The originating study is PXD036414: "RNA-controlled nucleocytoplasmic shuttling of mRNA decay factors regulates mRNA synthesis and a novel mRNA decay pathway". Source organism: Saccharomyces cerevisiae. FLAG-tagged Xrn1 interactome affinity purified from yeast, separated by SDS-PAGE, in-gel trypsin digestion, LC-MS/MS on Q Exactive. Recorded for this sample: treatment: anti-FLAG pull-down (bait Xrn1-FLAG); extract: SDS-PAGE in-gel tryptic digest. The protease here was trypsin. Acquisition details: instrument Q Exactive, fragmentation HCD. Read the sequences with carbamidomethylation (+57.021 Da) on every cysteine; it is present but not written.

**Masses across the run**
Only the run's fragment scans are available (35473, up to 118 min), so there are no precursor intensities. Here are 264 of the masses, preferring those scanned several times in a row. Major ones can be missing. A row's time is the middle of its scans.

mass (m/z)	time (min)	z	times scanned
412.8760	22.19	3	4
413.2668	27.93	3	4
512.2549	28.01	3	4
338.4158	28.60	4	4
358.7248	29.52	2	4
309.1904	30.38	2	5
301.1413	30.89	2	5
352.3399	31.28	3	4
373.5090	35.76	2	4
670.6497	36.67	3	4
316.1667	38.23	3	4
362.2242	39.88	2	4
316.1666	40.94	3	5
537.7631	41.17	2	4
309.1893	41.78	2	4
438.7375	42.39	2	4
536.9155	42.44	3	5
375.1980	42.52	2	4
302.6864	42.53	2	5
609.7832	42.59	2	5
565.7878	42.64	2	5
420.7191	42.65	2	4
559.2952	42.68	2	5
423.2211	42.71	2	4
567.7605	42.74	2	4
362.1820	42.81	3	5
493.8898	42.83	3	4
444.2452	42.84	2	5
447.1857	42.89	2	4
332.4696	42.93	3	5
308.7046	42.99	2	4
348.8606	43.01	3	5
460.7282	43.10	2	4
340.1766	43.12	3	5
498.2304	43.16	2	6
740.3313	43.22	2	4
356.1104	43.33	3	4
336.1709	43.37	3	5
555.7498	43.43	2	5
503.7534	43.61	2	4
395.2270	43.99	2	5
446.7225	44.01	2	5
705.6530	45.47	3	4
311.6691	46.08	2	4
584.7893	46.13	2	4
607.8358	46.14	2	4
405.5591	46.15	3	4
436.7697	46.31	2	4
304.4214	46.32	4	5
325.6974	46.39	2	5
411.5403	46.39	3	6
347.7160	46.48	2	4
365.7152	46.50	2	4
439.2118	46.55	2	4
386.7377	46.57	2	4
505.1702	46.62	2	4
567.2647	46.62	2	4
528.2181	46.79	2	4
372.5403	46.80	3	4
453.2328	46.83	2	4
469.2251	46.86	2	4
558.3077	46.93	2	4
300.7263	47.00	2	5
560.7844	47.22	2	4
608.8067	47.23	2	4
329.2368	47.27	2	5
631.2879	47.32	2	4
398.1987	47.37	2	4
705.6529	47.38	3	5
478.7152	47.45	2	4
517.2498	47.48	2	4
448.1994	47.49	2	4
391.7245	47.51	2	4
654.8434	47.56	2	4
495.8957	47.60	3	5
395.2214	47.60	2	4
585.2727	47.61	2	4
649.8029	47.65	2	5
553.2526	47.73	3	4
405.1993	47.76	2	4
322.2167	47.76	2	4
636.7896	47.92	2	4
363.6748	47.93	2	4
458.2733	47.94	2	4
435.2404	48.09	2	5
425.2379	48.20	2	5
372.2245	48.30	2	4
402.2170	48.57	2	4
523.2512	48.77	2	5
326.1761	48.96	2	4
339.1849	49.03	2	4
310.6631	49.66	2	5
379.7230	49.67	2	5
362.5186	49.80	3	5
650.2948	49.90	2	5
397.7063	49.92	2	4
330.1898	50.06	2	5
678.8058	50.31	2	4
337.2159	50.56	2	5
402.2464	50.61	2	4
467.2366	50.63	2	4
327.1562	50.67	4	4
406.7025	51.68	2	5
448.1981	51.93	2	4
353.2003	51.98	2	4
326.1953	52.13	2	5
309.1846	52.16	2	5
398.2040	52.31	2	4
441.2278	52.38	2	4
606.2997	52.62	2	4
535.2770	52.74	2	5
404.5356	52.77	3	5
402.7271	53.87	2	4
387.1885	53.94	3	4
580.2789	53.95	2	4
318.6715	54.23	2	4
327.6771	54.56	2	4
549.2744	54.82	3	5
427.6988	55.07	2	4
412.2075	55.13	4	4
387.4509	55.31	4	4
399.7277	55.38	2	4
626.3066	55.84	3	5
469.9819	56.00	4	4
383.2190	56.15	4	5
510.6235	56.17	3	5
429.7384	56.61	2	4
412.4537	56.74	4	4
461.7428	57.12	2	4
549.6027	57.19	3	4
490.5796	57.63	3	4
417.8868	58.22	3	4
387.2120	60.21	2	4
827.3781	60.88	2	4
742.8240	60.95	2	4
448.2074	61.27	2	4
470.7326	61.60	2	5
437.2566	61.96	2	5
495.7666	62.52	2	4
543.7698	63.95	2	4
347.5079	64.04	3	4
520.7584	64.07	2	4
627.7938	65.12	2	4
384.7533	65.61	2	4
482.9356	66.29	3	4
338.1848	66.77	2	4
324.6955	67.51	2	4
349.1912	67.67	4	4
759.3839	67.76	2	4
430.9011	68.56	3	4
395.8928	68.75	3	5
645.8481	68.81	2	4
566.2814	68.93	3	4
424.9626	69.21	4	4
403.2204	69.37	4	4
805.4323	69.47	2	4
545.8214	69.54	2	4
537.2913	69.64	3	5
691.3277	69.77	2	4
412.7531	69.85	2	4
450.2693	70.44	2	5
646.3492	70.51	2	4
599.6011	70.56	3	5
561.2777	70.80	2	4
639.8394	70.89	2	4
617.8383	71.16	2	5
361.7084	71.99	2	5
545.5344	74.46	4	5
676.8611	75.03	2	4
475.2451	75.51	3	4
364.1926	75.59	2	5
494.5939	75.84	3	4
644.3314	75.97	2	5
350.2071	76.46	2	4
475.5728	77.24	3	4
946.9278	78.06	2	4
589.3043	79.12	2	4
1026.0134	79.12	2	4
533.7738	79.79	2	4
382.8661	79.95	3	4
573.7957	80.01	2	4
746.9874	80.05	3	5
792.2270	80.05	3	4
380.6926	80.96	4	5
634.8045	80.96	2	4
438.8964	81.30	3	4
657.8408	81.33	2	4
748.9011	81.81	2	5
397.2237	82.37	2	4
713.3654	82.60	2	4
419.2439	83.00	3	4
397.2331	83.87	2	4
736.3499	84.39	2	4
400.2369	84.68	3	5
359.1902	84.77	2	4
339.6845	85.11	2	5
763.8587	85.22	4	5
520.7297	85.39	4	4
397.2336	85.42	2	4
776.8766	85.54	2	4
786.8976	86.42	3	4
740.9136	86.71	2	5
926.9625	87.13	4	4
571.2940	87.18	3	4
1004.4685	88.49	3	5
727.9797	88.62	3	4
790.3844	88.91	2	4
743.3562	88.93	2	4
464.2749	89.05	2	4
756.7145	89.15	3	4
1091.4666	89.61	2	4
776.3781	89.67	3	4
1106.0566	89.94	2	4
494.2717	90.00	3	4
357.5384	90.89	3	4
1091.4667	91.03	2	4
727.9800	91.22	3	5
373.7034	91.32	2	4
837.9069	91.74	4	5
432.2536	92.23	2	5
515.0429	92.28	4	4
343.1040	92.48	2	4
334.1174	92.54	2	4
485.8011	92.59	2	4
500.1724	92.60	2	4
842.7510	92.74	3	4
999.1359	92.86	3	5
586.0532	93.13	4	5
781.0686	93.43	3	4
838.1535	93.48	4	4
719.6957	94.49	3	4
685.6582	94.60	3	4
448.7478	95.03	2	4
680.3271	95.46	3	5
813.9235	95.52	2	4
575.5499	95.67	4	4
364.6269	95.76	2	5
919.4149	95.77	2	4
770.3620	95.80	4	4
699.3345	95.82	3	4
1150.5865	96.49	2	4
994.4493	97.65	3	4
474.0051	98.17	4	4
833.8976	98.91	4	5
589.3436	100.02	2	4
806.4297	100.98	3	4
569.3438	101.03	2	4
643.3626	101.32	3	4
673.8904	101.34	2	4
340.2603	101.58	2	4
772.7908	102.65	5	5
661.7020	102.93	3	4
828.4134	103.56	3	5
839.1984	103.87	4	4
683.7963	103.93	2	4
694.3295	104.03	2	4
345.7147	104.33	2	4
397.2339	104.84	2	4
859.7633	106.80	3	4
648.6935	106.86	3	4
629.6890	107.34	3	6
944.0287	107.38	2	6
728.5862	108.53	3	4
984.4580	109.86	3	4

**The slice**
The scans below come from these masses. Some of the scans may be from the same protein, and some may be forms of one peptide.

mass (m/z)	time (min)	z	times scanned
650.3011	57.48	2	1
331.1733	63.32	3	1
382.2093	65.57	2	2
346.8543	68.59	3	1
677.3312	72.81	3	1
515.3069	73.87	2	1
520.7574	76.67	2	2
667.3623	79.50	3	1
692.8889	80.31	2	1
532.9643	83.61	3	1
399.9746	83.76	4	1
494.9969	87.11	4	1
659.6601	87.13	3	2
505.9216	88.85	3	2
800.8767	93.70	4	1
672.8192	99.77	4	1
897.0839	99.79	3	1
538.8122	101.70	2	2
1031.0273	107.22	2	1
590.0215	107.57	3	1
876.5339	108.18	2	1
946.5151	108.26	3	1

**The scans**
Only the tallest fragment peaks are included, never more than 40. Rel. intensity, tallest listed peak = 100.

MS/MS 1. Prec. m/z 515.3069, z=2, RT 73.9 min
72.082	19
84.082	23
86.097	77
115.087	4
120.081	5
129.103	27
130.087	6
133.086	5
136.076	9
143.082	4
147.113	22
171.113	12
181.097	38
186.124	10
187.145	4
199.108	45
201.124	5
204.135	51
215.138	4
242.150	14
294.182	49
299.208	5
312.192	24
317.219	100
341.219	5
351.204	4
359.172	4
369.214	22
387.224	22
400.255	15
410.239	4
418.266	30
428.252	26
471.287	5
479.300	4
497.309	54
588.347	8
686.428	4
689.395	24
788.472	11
Candidates, best first:
- AGIVTTLQAR (fairly confident, 90%)
Fragment ions: 588.347 is y(5), 689.395 is y(6), 242.150 is b(3), 341.219 is b(4), 72.082 is immonium V, 86.097 is immonium L/I

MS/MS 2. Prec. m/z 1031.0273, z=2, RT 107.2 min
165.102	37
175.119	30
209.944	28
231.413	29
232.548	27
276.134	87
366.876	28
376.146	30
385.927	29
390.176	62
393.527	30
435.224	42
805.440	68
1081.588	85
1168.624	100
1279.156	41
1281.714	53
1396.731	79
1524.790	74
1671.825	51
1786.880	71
Candidates, best first:
- FQNFQDLSYLSETLISR (fairly confident, 90%)
Fragment ions: 175.119 is y(1), 805.440 is y(7), 1081.588 is y(9), 1168.624 is y(10), 1281.714 is y(11), 1396.731 is y(12), 1524.790 is y(13), 276.134 is b(2), 390.176 is b(3)

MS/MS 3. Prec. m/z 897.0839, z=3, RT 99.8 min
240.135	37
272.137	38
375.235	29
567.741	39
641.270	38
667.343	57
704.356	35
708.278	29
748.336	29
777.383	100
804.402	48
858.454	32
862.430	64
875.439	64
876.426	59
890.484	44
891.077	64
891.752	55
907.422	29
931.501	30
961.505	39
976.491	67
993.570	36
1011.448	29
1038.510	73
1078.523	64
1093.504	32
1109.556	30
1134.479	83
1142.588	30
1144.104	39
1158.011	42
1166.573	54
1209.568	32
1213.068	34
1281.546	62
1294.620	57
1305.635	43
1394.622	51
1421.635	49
Candidates, best first:
- RDPESYQEEFLQQYAHYESLR selected as M+1 (confident, 99%)
Fragment ions: 375.235 is y(3), 667.343 is y(5), 804.402 is y(6), 875.439 is y(7), 1038.510 is y(8), 1166.573 is y(9), 1294.620 is y(10), 704.356 is y(11) 2+, 272.137 is b(2), 748.336 is b(6), 1134.479 is b(9), 567.741 is b(9) 2+, 1281.546 is b(10), 641.270 is b(10) 2+, 1394.622 is b(11), 907.422 is b(14) 2+, 1011.448 is b(16) 2+, 891.077 is parent-NH3 3+

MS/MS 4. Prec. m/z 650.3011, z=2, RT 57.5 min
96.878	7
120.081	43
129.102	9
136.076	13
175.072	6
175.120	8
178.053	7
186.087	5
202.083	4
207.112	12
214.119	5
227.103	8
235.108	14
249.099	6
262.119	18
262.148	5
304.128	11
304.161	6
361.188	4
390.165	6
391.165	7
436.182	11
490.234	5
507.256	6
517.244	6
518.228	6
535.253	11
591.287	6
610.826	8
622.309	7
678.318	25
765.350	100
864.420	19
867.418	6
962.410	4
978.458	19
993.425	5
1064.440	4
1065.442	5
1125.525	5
Candidates, best first:
- SSFNVSSNNTSR (confident, 99%)
Fragment ions: 175.120 is y(1), 262.148 is y(2), 591.287 is y(5), 678.318 is y(6), 765.350 is y(7), 864.420 is y(8), 978.458 is y(9), 1125.525 is y(10), 175.072 is b(2), 436.182 is b(4), 535.253 is b(5), 304.128 is b(3)-H2O, 517.244 is b(5)-H2O, 518.228 is b(5)-NH3, 507.256 is a(5), 202.083 is int SN, 207.112 is int SF-CO, 214.119 is int NV, 235.108 is int SF, 262.119 is int FN, 361.188 is int FNV, 120.081 is immonium F

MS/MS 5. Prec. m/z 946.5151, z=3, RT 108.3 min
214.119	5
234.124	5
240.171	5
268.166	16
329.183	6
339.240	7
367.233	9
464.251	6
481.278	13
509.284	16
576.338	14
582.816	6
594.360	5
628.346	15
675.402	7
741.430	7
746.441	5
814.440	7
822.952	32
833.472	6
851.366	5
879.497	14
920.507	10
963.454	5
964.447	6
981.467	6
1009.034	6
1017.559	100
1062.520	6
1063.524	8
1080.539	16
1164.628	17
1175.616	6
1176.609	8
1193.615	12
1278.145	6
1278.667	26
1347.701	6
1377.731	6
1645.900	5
Candidates, best first:
- GGLTYNDFLVLPGLVNFPSSAVSLQTK (fairly confident, 90%)
Fragment ions: 576.338 is y(5), 675.402 is y(6), 746.441 is y(7), 833.472 is y(8), 920.507 is y(9), 1017.559 is y(10), 509.284 is y(10) 2+, 1164.628 is y(11), 582.816 is y(11) 2+, 1278.667 is y(12), 1377.731 is y(13), 822.952 is y(16) 2+, 879.497 is y(17) 2+, 329.183 is b(4), 981.467 is b(9), 1080.539 is b(10), 1193.615 is b(11), 1347.701 is b(13), 814.440 is y(16)-NH3 2+, 851.366 is b(8)-NH3, 963.454 is b(9)-H2O, 964.447 is b(9)-NH3, 1062.520 is b(10)-H2O, 1175.616 is b(11)-H2O, 1176.609 is b(11)-NH3, 214.119 is int VN, 268.166 is int LPG, 367.233 is int VLPG, 481.278 is int PGLVN, 628.346 is int PGLVNF

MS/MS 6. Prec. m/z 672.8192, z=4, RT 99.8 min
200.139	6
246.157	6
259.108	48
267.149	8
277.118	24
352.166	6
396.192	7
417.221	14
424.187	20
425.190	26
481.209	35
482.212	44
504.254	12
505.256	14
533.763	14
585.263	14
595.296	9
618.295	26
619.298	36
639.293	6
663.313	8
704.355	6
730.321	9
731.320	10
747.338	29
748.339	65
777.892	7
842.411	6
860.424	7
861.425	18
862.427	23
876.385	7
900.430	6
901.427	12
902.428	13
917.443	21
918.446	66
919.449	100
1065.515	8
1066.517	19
Candidates, best first:
- RDPESYQEEFLQQYAHYESLR (fairly confident, 90%)
Fragment ions: 704.355 is y(11) 2+, 777.892 is y(12) 2+, 842.411 is y(13) 2+, 585.263 is b(5), 876.385 is b(7), 639.293 is y(10)-NH3 2+, 352.166 is b(3)-NH3, 481.209 is b(4)-NH3, 730.321 is b(6)-H2O

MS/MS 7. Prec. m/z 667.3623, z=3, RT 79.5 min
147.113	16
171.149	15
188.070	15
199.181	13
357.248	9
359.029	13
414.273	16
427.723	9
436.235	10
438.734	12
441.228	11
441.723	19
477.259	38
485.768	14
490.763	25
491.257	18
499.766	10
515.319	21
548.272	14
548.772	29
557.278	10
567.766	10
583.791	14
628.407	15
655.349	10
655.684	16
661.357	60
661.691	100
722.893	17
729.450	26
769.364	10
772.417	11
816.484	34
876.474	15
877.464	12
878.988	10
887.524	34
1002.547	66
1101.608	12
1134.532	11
Candidates, best first:
- QDKREELVDASTLTGPIK (confident, 99%)
Fragment ions: 147.113 is y(1), 357.248 is y(3), 414.273 is y(4), 515.319 is y(5), 628.407 is y(6), 729.450 is y(7), 816.484 is y(8), 887.524 is y(9), 1002.547 is y(10), 1101.608 is y(11), 878.988 is y(16) 2+, 499.766 is b(8) 2+, 557.278 is b(9) 2+, 441.228 is b(7)-H2O 2+, 441.723 is b(7)-NH3 2+, 490.763 is b(8)-H2O 2+, 491.257 is b(8)-NH3 2+, 548.272 is b(9)-H2O 2+, 548.772 is b(9)-NH3 2+, 583.791 is b(10)-H2O 2+, 661.357 is parent-H2O 3+, 661.691 is parent-NH3 3+

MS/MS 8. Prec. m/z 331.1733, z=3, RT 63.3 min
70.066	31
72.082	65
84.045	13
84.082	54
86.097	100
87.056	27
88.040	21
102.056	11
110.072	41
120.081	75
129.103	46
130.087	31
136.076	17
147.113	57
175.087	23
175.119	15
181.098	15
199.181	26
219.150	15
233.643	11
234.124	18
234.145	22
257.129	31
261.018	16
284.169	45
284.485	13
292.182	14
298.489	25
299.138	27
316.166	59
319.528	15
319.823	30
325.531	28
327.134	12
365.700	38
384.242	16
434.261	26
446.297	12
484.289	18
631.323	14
Candidates, best first:
- NFVM(+15.99)SIHK (confident, 99%)
Fragment ions: 147.113 is y(1), 284.169 is y(2), 484.289 is y(4), 631.323 is y(5), 316.166 is y(5) 2+, 365.700 is y(6) 2+, 129.103 is y(1)-H2O, 130.087 is y(1)-NH3, 233.643 is y(4)-H2O 2+, 87.056 is a(1), 234.124 is a(2), 72.082 is immonium V, 84.082 is immonium K-NH3, 86.097 is immonium L/I, 110.072 is immonium H, 120.081 is immonium F

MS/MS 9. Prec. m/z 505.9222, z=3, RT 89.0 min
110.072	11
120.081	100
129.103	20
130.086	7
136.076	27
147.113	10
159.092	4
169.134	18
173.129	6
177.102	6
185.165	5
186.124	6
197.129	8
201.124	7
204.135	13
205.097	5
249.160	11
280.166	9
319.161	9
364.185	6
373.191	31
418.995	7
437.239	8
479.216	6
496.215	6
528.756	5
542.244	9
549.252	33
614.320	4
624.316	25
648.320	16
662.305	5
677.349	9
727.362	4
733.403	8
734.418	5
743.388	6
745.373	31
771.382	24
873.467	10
Candidates, best first:
- KFGFSGFPVTEDGK (confident, 99%)
Fragment ions: 147.113 is y(1), 204.135 is y(2), 319.161 is y(3), 549.252 is y(5), 648.320 is y(6), 745.373 is y(7), 373.191 is y(7) 2+, 624.316 is b(6), 771.382 is b(7), 129.103 is y(1)-H2O, 130.086 is y(1)-NH3, 186.124 is y(2)-H2O, 727.362 is y(7)-H2O, 364.185 is y(7)-H2O 2+, 743.388 is a(7), 169.134 is int PV-CO, 173.129 is int VT-CO, 177.102 is int FG-CO, 197.129 is int PV, 201.124 is int VT, 205.097 is int FG, 542.244 is int PVTED, 120.081 is immonium F

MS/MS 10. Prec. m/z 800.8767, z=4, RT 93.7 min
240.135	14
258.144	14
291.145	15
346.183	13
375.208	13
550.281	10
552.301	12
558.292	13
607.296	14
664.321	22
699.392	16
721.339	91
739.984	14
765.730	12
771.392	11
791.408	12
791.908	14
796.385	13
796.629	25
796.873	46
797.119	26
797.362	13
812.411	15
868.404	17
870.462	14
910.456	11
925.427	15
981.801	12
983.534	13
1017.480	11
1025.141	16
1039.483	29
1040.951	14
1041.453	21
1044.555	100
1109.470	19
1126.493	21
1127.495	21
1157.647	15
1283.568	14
Candidates, best first:
- KEALEEGIIHSDFATFEDEEDDKYIEK (fairly confident, 90%)
Fragment ions: 552.301 is y(4), 910.456 is y(7), 1039.483 is y(8), 1283.568 is y(10), 1040.951 is y(17) 2+, 1109.470 is y(18) 2+, 739.984 is y(18) 3+, 981.801 is y(25) 3+, 258.144 is b(2), 870.462 is b(8), 983.534 is b(9), 721.339 is b(19) 3+, 240.135 is b(2)-H2O, 812.411 is b(15)-H2O 2+, 796.385 is parent-H2O 4+, 796.629 is parent-NH3 4+, 796.873 is parent-NH3 4+ 13C, 797.119 is parent-NH3 4+ 13C2, 797.362 is parent-NH3 4+ 13C3, 1041.453 is y(17) 2+ 13C

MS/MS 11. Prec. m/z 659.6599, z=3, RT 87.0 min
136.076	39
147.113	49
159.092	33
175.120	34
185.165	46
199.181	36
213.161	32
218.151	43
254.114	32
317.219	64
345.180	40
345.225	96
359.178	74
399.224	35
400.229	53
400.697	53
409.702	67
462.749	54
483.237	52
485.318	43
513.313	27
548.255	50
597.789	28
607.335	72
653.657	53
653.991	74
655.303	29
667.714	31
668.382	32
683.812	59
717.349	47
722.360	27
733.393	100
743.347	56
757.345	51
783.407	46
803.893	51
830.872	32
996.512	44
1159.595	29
Candidates, best first:
- RYYPHTYNVDGFFVAK (confident, 99%)
Fragment ions: 147.113 is y(1), 218.151 is y(2), 317.219 is y(3), 668.382 is y(6), 783.407 is y(7), 996.512 is y(9), 483.237 is b(3), 717.349 is b(5), 359.178 is b(5) 2+, 409.702 is b(6) 2+, 548.255 is b(8) 2+, 597.789 is b(9) 2+, 655.303 is b(10) 2+, 683.812 is b(11) 2+, 757.345 is b(12) 2+, 400.697 is b(6)-H2O 2+, 653.657 is parent-H2O 3+, 653.991 is parent-NH3 3+, 136.076 is immonium Y

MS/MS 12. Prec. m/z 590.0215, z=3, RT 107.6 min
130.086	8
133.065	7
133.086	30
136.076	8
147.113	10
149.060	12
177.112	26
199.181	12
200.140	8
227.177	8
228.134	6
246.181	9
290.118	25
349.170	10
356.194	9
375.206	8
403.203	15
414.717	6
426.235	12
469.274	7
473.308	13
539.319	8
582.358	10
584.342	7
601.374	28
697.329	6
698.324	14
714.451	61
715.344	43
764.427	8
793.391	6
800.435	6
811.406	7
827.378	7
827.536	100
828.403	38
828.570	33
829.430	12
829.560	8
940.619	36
Candidates, best first:
- AAM(+15.99)LPTNIILLQNLVK (confident, 99%)
Fragment ions: 147.113 is y(1), 246.181 is y(2), 473.308 is y(4), 714.451 is y(6), 827.536 is y(7), 940.619 is y(8), 290.118 is b(3), 403.203 is b(4), 715.344 is b(7), 130.086 is y(1)-NH3, 697.329 is b(7)-H2O, 698.324 is b(7)-NH3, 764.427 is b(8)-CH4SO, 811.406 is b(8)-NH3, 375.206 is a(4), 584.342 is parent-NH3 3+, 199.181 is int II-CO, 200.140 is int NI-CO, 227.177 is int II, 228.134 is int NI, 356.194 is int LQN, 426.235 is int LPTN, 469.274 is int LLQN, 539.319 is int PTNII

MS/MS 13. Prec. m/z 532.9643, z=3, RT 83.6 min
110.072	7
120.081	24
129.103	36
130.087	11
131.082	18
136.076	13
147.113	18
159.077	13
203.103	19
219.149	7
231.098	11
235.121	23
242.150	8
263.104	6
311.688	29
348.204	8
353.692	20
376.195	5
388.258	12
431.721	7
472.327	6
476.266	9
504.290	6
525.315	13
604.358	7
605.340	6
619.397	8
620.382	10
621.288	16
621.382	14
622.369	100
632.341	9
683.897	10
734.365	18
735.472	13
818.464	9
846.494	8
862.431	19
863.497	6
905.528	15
Candidates, best first:
- TEKDFIQIPHLQK (confident, 99%)
Fragment ions: 147.113 is y(1), 388.258 is y(3), 525.315 is y(4), 622.369 is y(5), 311.688 is y(5) 2+, 683.897 is y(11) 2+, 231.098 is b(2), 621.288 is b(5), 862.431 is b(7), 431.721 is b(7) 2+, 129.103 is y(1)-H2O, 130.087 is y(1)-NH3, 605.340 is y(5)-NH3, 846.494 is y(7)-NH3, 203.103 is a(2), 235.121 is int PH, 242.150 is int IQ, 263.104 is int DF, 348.204 is int IPH, 476.266 is int QIPH, 110.072 is immonium H, 120.081 is immonium F

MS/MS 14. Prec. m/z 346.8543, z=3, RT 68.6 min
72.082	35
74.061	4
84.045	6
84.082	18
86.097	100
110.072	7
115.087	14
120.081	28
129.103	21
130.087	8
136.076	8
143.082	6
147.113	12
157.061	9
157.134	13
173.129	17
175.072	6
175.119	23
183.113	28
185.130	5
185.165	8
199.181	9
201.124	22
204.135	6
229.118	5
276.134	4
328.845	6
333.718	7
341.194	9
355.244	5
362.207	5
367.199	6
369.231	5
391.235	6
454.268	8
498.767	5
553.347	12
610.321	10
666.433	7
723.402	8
Candidates, best first:
- SDLLDKYGK (confident, 98%)
Fragment ions: 147.113 is y(1), 74.061 is y(1) 2+, 204.135 is y(2), 367.199 is y(3), 610.321 is y(5), 723.402 is y(6), 362.207 is y(6) 2+, 129.103 is y(1)-H2O, 130.087 is y(1)-NH3, 175.072 is a(2), 84.082 is immonium K-NH3, 86.097 is immonium L/I, 136.076 is immonium Y

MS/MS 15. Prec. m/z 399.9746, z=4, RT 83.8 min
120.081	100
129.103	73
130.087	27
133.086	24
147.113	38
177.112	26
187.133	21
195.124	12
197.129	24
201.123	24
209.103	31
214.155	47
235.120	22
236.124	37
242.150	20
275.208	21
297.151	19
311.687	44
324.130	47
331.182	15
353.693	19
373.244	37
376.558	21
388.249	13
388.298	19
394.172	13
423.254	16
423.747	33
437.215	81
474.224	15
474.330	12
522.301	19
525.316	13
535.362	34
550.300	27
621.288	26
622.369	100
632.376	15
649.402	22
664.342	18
Same neutral mass as scan 13, at another charge and at about the same time. The peaks in common include scan 13's b(5), y(1), y(4), y(5) and y(5) 2+.
Candidates, best first:
- TEKDFIQIPHLQK (confident, 99%)
Fragment ions: 147.113 is y(1), 525.316 is y(4), 622.369 is y(5), 311.687 is y(5) 2+, 474.224 is b(4), 621.288 is b(5), 129.103 is y(1)-H2O, 130.087 is y(1)-NH3, 423.747 is y(7)-NH3 2+, 120.081 is immonium F
Probable second peptide in the scan: AHDLLNFIKK/3 at m/z 400.24, with 209.103 is b(2), 275.208 is y(2), 324.130 is b(3), 437.215 is b(4), 535.362 is y(4), 550.300 is b(5), 649.402 is y(5), 664.342 is b(6)

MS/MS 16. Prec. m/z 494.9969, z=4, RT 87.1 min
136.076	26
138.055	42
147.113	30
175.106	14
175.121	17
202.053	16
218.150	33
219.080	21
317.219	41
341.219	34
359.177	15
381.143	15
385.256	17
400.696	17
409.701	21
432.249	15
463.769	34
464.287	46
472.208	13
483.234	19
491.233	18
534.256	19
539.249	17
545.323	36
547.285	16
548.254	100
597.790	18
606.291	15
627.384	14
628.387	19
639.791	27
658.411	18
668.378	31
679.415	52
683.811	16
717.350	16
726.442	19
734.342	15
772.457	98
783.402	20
The same neutral mass as scan 11, at another charge and at about the same time. The peaks in common include scan 11's b(8) 2+, b(9) 2+, b(11) 2+, y(1), y(2), y(3), y(6) and y(7).
Candidates, best first:
- RYYPHTYNVDGFFVAK (confident, 99%)
Fragment ions: 147.113 is y(1), 218.150 is y(2), 317.219 is y(3), 464.287 is y(4), 668.378 is y(6), 783.402 is y(7), 483.234 is b(3), 717.350 is b(5), 359.177 is b(5) 2+, 409.701 is b(6) 2+, 491.233 is b(7) 2+, 548.254 is b(8) 2+, 597.790 is b(9) 2+, 683.811 is b(11) 2+, 400.696 is b(6)-H2O 2+, 539.249 is b(8)-H2O 2+, 136.076 is immonium Y

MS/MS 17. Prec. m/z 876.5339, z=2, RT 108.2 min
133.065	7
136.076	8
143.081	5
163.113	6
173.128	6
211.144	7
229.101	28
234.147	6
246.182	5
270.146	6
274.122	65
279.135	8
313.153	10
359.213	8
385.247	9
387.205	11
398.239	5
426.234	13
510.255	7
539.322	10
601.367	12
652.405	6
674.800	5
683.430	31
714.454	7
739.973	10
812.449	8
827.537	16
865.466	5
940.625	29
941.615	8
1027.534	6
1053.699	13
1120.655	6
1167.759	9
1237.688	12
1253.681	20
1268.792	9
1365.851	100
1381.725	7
Relative to scan 12, this peptide measures about 15.99 Da lighter. The peaks in common include scan 12's y(2), y(6), y(7) and y(8). Shifted by that mass: that scan's b(3) to 274.122, b(4) to 387.205.
Candidates, best first:
- AAMLPTNIILLQNLVK (fairly confident, 90%)
Fragment ions: 246.182 is y(2), 601.367 is y(5), 714.454 is y(6), 827.537 is y(7), 940.625 is y(8), 1053.699 is y(9), 1167.759 is y(10), 1268.792 is y(11), 1365.851 is y(12), 683.430 is y(12) 2+, 739.973 is y(13) 2+, 143.081 is b(2), 274.122 is b(3), 387.205 is b(4), 812.449 is b(8), 359.213 is a(4), 211.144 is int LP, 313.153 is int PTN, 426.234 is int LPTN, 539.322 is int PTNII, 652.405 is int PTNIIL

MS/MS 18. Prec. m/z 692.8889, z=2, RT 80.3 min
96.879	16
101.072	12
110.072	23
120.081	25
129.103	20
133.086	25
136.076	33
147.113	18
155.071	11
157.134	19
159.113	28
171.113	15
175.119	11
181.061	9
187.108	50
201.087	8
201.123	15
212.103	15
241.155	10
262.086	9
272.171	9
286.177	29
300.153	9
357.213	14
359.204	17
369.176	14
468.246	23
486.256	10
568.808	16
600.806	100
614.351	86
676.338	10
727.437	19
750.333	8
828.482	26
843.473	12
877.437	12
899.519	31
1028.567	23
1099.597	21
Candidates, best first:
- SVVAEATIPGDVVK (confident, 99%)
Fragment ions: 147.113 is y(1), 614.351 is y(6), 727.437 is y(7), 828.482 is y(8), 899.519 is y(9), 1028.567 is y(10), 1099.597 is y(11), 187.108 is b(2), 286.177 is b(3), 357.213 is b(4), 486.256 is b(5), 129.103 is y(1)-H2O, 468.246 is b(5)-H2O, 159.113 is a(2), 171.113 is int VA, 201.087 is int AE, 300.153 is int VAE, 369.176 is int PGDV

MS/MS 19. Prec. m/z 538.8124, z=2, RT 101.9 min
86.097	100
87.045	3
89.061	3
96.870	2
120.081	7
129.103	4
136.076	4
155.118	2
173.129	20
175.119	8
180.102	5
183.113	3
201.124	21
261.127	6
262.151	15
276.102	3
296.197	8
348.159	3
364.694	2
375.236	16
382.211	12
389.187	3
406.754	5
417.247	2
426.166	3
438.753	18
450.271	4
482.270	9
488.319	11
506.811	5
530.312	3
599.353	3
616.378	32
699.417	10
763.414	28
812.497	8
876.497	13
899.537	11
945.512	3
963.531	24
Candidates, best first:
- ISLM(+15.99)QLLSR (confident, 99%)
Fragment ions: 175.119 is y(1), 262.151 is y(2), 375.236 is y(3), 488.319 is y(4), 616.378 is y(5), 763.414 is y(6), 382.211 is y(6) 2+, 876.497 is y(7), 438.753 is y(7) 2+, 963.531 is y(8), 482.270 is y(8) 2+, 201.124 is b(2), 599.353 is y(5)-NH3, 699.417 is y(6)-CH4SO, 812.497 is y(7)-CH4SO, 406.754 is y(7)-CH4SO 2+, 899.537 is y(8)-CH4SO, 945.512 is y(8)-H2O, 450.271 is y(8)-CH4SO 2+, 183.113 is b(2)-H2O, 296.197 is b(3)-H2O, 173.129 is a(2), 506.811 is parent-CH4SO 2+, 261.127 is int LM(+15.99), 276.102 is int M(+15.99)Q, 348.159 is int SLM(+15.99), 389.187 is int LM(+15.99)Q, 86.097 is immonium L/I

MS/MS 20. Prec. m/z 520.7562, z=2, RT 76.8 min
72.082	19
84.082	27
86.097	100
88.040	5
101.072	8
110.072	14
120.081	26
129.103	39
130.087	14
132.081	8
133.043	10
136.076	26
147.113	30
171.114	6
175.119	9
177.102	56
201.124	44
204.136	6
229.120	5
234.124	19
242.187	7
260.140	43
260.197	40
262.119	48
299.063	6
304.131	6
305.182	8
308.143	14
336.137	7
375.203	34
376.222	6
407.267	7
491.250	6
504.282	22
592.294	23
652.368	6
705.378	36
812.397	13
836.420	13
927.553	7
Candidates, best first:
- DICSFAVTK (fairly confident, 90%)
Fragment ions: 147.113 is y(1), 652.368 is y(6), 812.397 is y(7), 229.120 is b(2), 129.103 is y(1)-H2O, 130.087 is y(1)-NH3, 88.040 is a(1), 201.124 is a(2), 72.082 is immonium V, 84.082 is immonium K-NH3, 86.097 is immonium L/I, 120.081 is immonium F, 133.043 is immonium C(cam)

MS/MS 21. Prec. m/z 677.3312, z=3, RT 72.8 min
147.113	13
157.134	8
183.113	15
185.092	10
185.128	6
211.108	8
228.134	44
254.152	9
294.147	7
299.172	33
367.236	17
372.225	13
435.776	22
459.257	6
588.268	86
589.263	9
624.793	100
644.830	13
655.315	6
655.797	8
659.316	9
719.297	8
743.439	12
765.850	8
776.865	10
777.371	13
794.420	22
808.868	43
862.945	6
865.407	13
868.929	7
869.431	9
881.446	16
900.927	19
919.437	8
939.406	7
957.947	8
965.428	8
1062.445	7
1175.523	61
Candidates, best first:
- LNALSSDADM(+15.99)LSPTHSPQK selected as M+2 (confident, 99%)
Fragment ions: 147.113 is y(1), 372.225 is y(3), 459.257 is y(4), 794.420 is y(7), 881.446 is y(8), 808.868 is y(15) 2+, 865.407 is y(16) 2+, 900.927 is y(17) 2+, 957.947 is y(18) 2+, 228.134 is b(2), 299.172 is b(3), 655.315 is y(12)-H2O 2+, 776.865 is y(15)-CH4SO 2+, 868.929 is y(17)-CH4SO 2+, 211.108 is b(2)-NH3, 777.371 is y(15)-CH4SO 2+ 13C, 869.431 is y(17)-CH4SO 2+ 13C

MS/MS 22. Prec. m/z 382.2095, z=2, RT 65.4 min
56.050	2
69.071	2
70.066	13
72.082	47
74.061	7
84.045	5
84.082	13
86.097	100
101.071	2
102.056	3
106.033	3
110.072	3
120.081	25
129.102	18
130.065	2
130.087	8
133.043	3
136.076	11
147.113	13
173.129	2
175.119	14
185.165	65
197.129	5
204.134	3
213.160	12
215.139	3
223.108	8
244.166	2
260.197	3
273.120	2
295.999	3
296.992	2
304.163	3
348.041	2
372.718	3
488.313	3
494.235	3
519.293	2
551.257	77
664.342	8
Candidates, best first:
- VIGGFDR (fairly confident, 95%)
Fragment ions: 175.119 is y(1), 494.235 is y(4), 551.257 is y(5), 664.342 is y(6), 213.160 is b(2), 273.120 is y(2)-NH3, 185.165 is a(2), 72.082 is immonium V, 86.097 is immonium L/I, 120.081 is immonium F

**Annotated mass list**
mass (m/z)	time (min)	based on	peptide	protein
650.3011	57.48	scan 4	SSFNVSSNNTSR	DOT6
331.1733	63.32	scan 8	NFVM(+15.99)SIHK	SDA1
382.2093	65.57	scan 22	VIGGFDR	NOP2
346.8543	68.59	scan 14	SDLLDKYGK	NUP188
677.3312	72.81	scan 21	LNALSSDADM(+15.99)LSPTHSPQK selected as M+2	DOT6
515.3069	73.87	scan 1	AGIVTTLQAR	MCM2
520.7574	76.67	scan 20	DICSFAVTK	NUP188
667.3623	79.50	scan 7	QDKREELVDASTLTGPIK	SDA1
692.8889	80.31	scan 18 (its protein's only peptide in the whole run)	SVVAEATIPGDVVK	HMG2 (rests on one peptide)
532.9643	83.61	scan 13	TEKDFIQIPHLQK	NOP2
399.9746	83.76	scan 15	TEKDFIQIPHLQK	NOP2
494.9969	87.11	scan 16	RYYPHTYNVDGFFVAK	NOP2
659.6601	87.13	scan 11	RYYPHTYNVDGFFVAK	NOP2
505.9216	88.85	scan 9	KFGFSGFPVTEDGK	IMD4
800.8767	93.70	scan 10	KEALEEGIIHSDFATFEDEEDDKYIEK	NOP2
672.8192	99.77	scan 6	RDPESYQEEFLQQYAHYESLR	SDA1
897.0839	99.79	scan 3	RDPESYQEEFLQQYAHYESLR selected as M+1	SDA1
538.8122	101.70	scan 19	ISLM(+15.99)QLLSR	SDA1
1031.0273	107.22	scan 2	FQNFQDLSYLSETLISR	NUP188
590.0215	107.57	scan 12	AAM(+15.99)LPTNIILLQNLVK	SDA1
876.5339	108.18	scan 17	AAMLPTNIILLQNLVK	SDA1
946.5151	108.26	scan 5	GGLTYNDFLVLPGLVNFPSSAVSLQTK	IMD4

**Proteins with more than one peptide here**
- Scans 2, 14 and 20: 3 peptides of Nucleoporin NUP188 (NUP188, P52593). These scans cover residues 244-260, 459-467 and 679-687 of its 1655 residues.
- Scans 3, 6, 7, 8, 12, 17 and 19: 5 peptides of Protein SDA1 (SDA1, P53313). These scans cover residues 7-43, 365-373, 668-685 and 730-737 of its 767 residues.
- Scans 4 and 21: 2 peptides of Transcriptional regulatory protein DOT6 (DOT6, P40059). These scans cover residues 321-332 and 476-494 of its 670 residues.
- Scans 5 and 9: 2 peptides of Inosine-5'-monophosphate dehydrogenase 4 (IMD4, P50094). These scans cover residues 36-62 and 144-157 of its 524 residues.
- Scans 10, 11, 13, 15, 16 and 22: 4 peptides of 25S rRNA (cytosine(2870)-C(5))-methyltransferase (NOP2, P40991). These scans cover residues 411-417, 441-453, 530-545 and 570-596 of its 618 residues.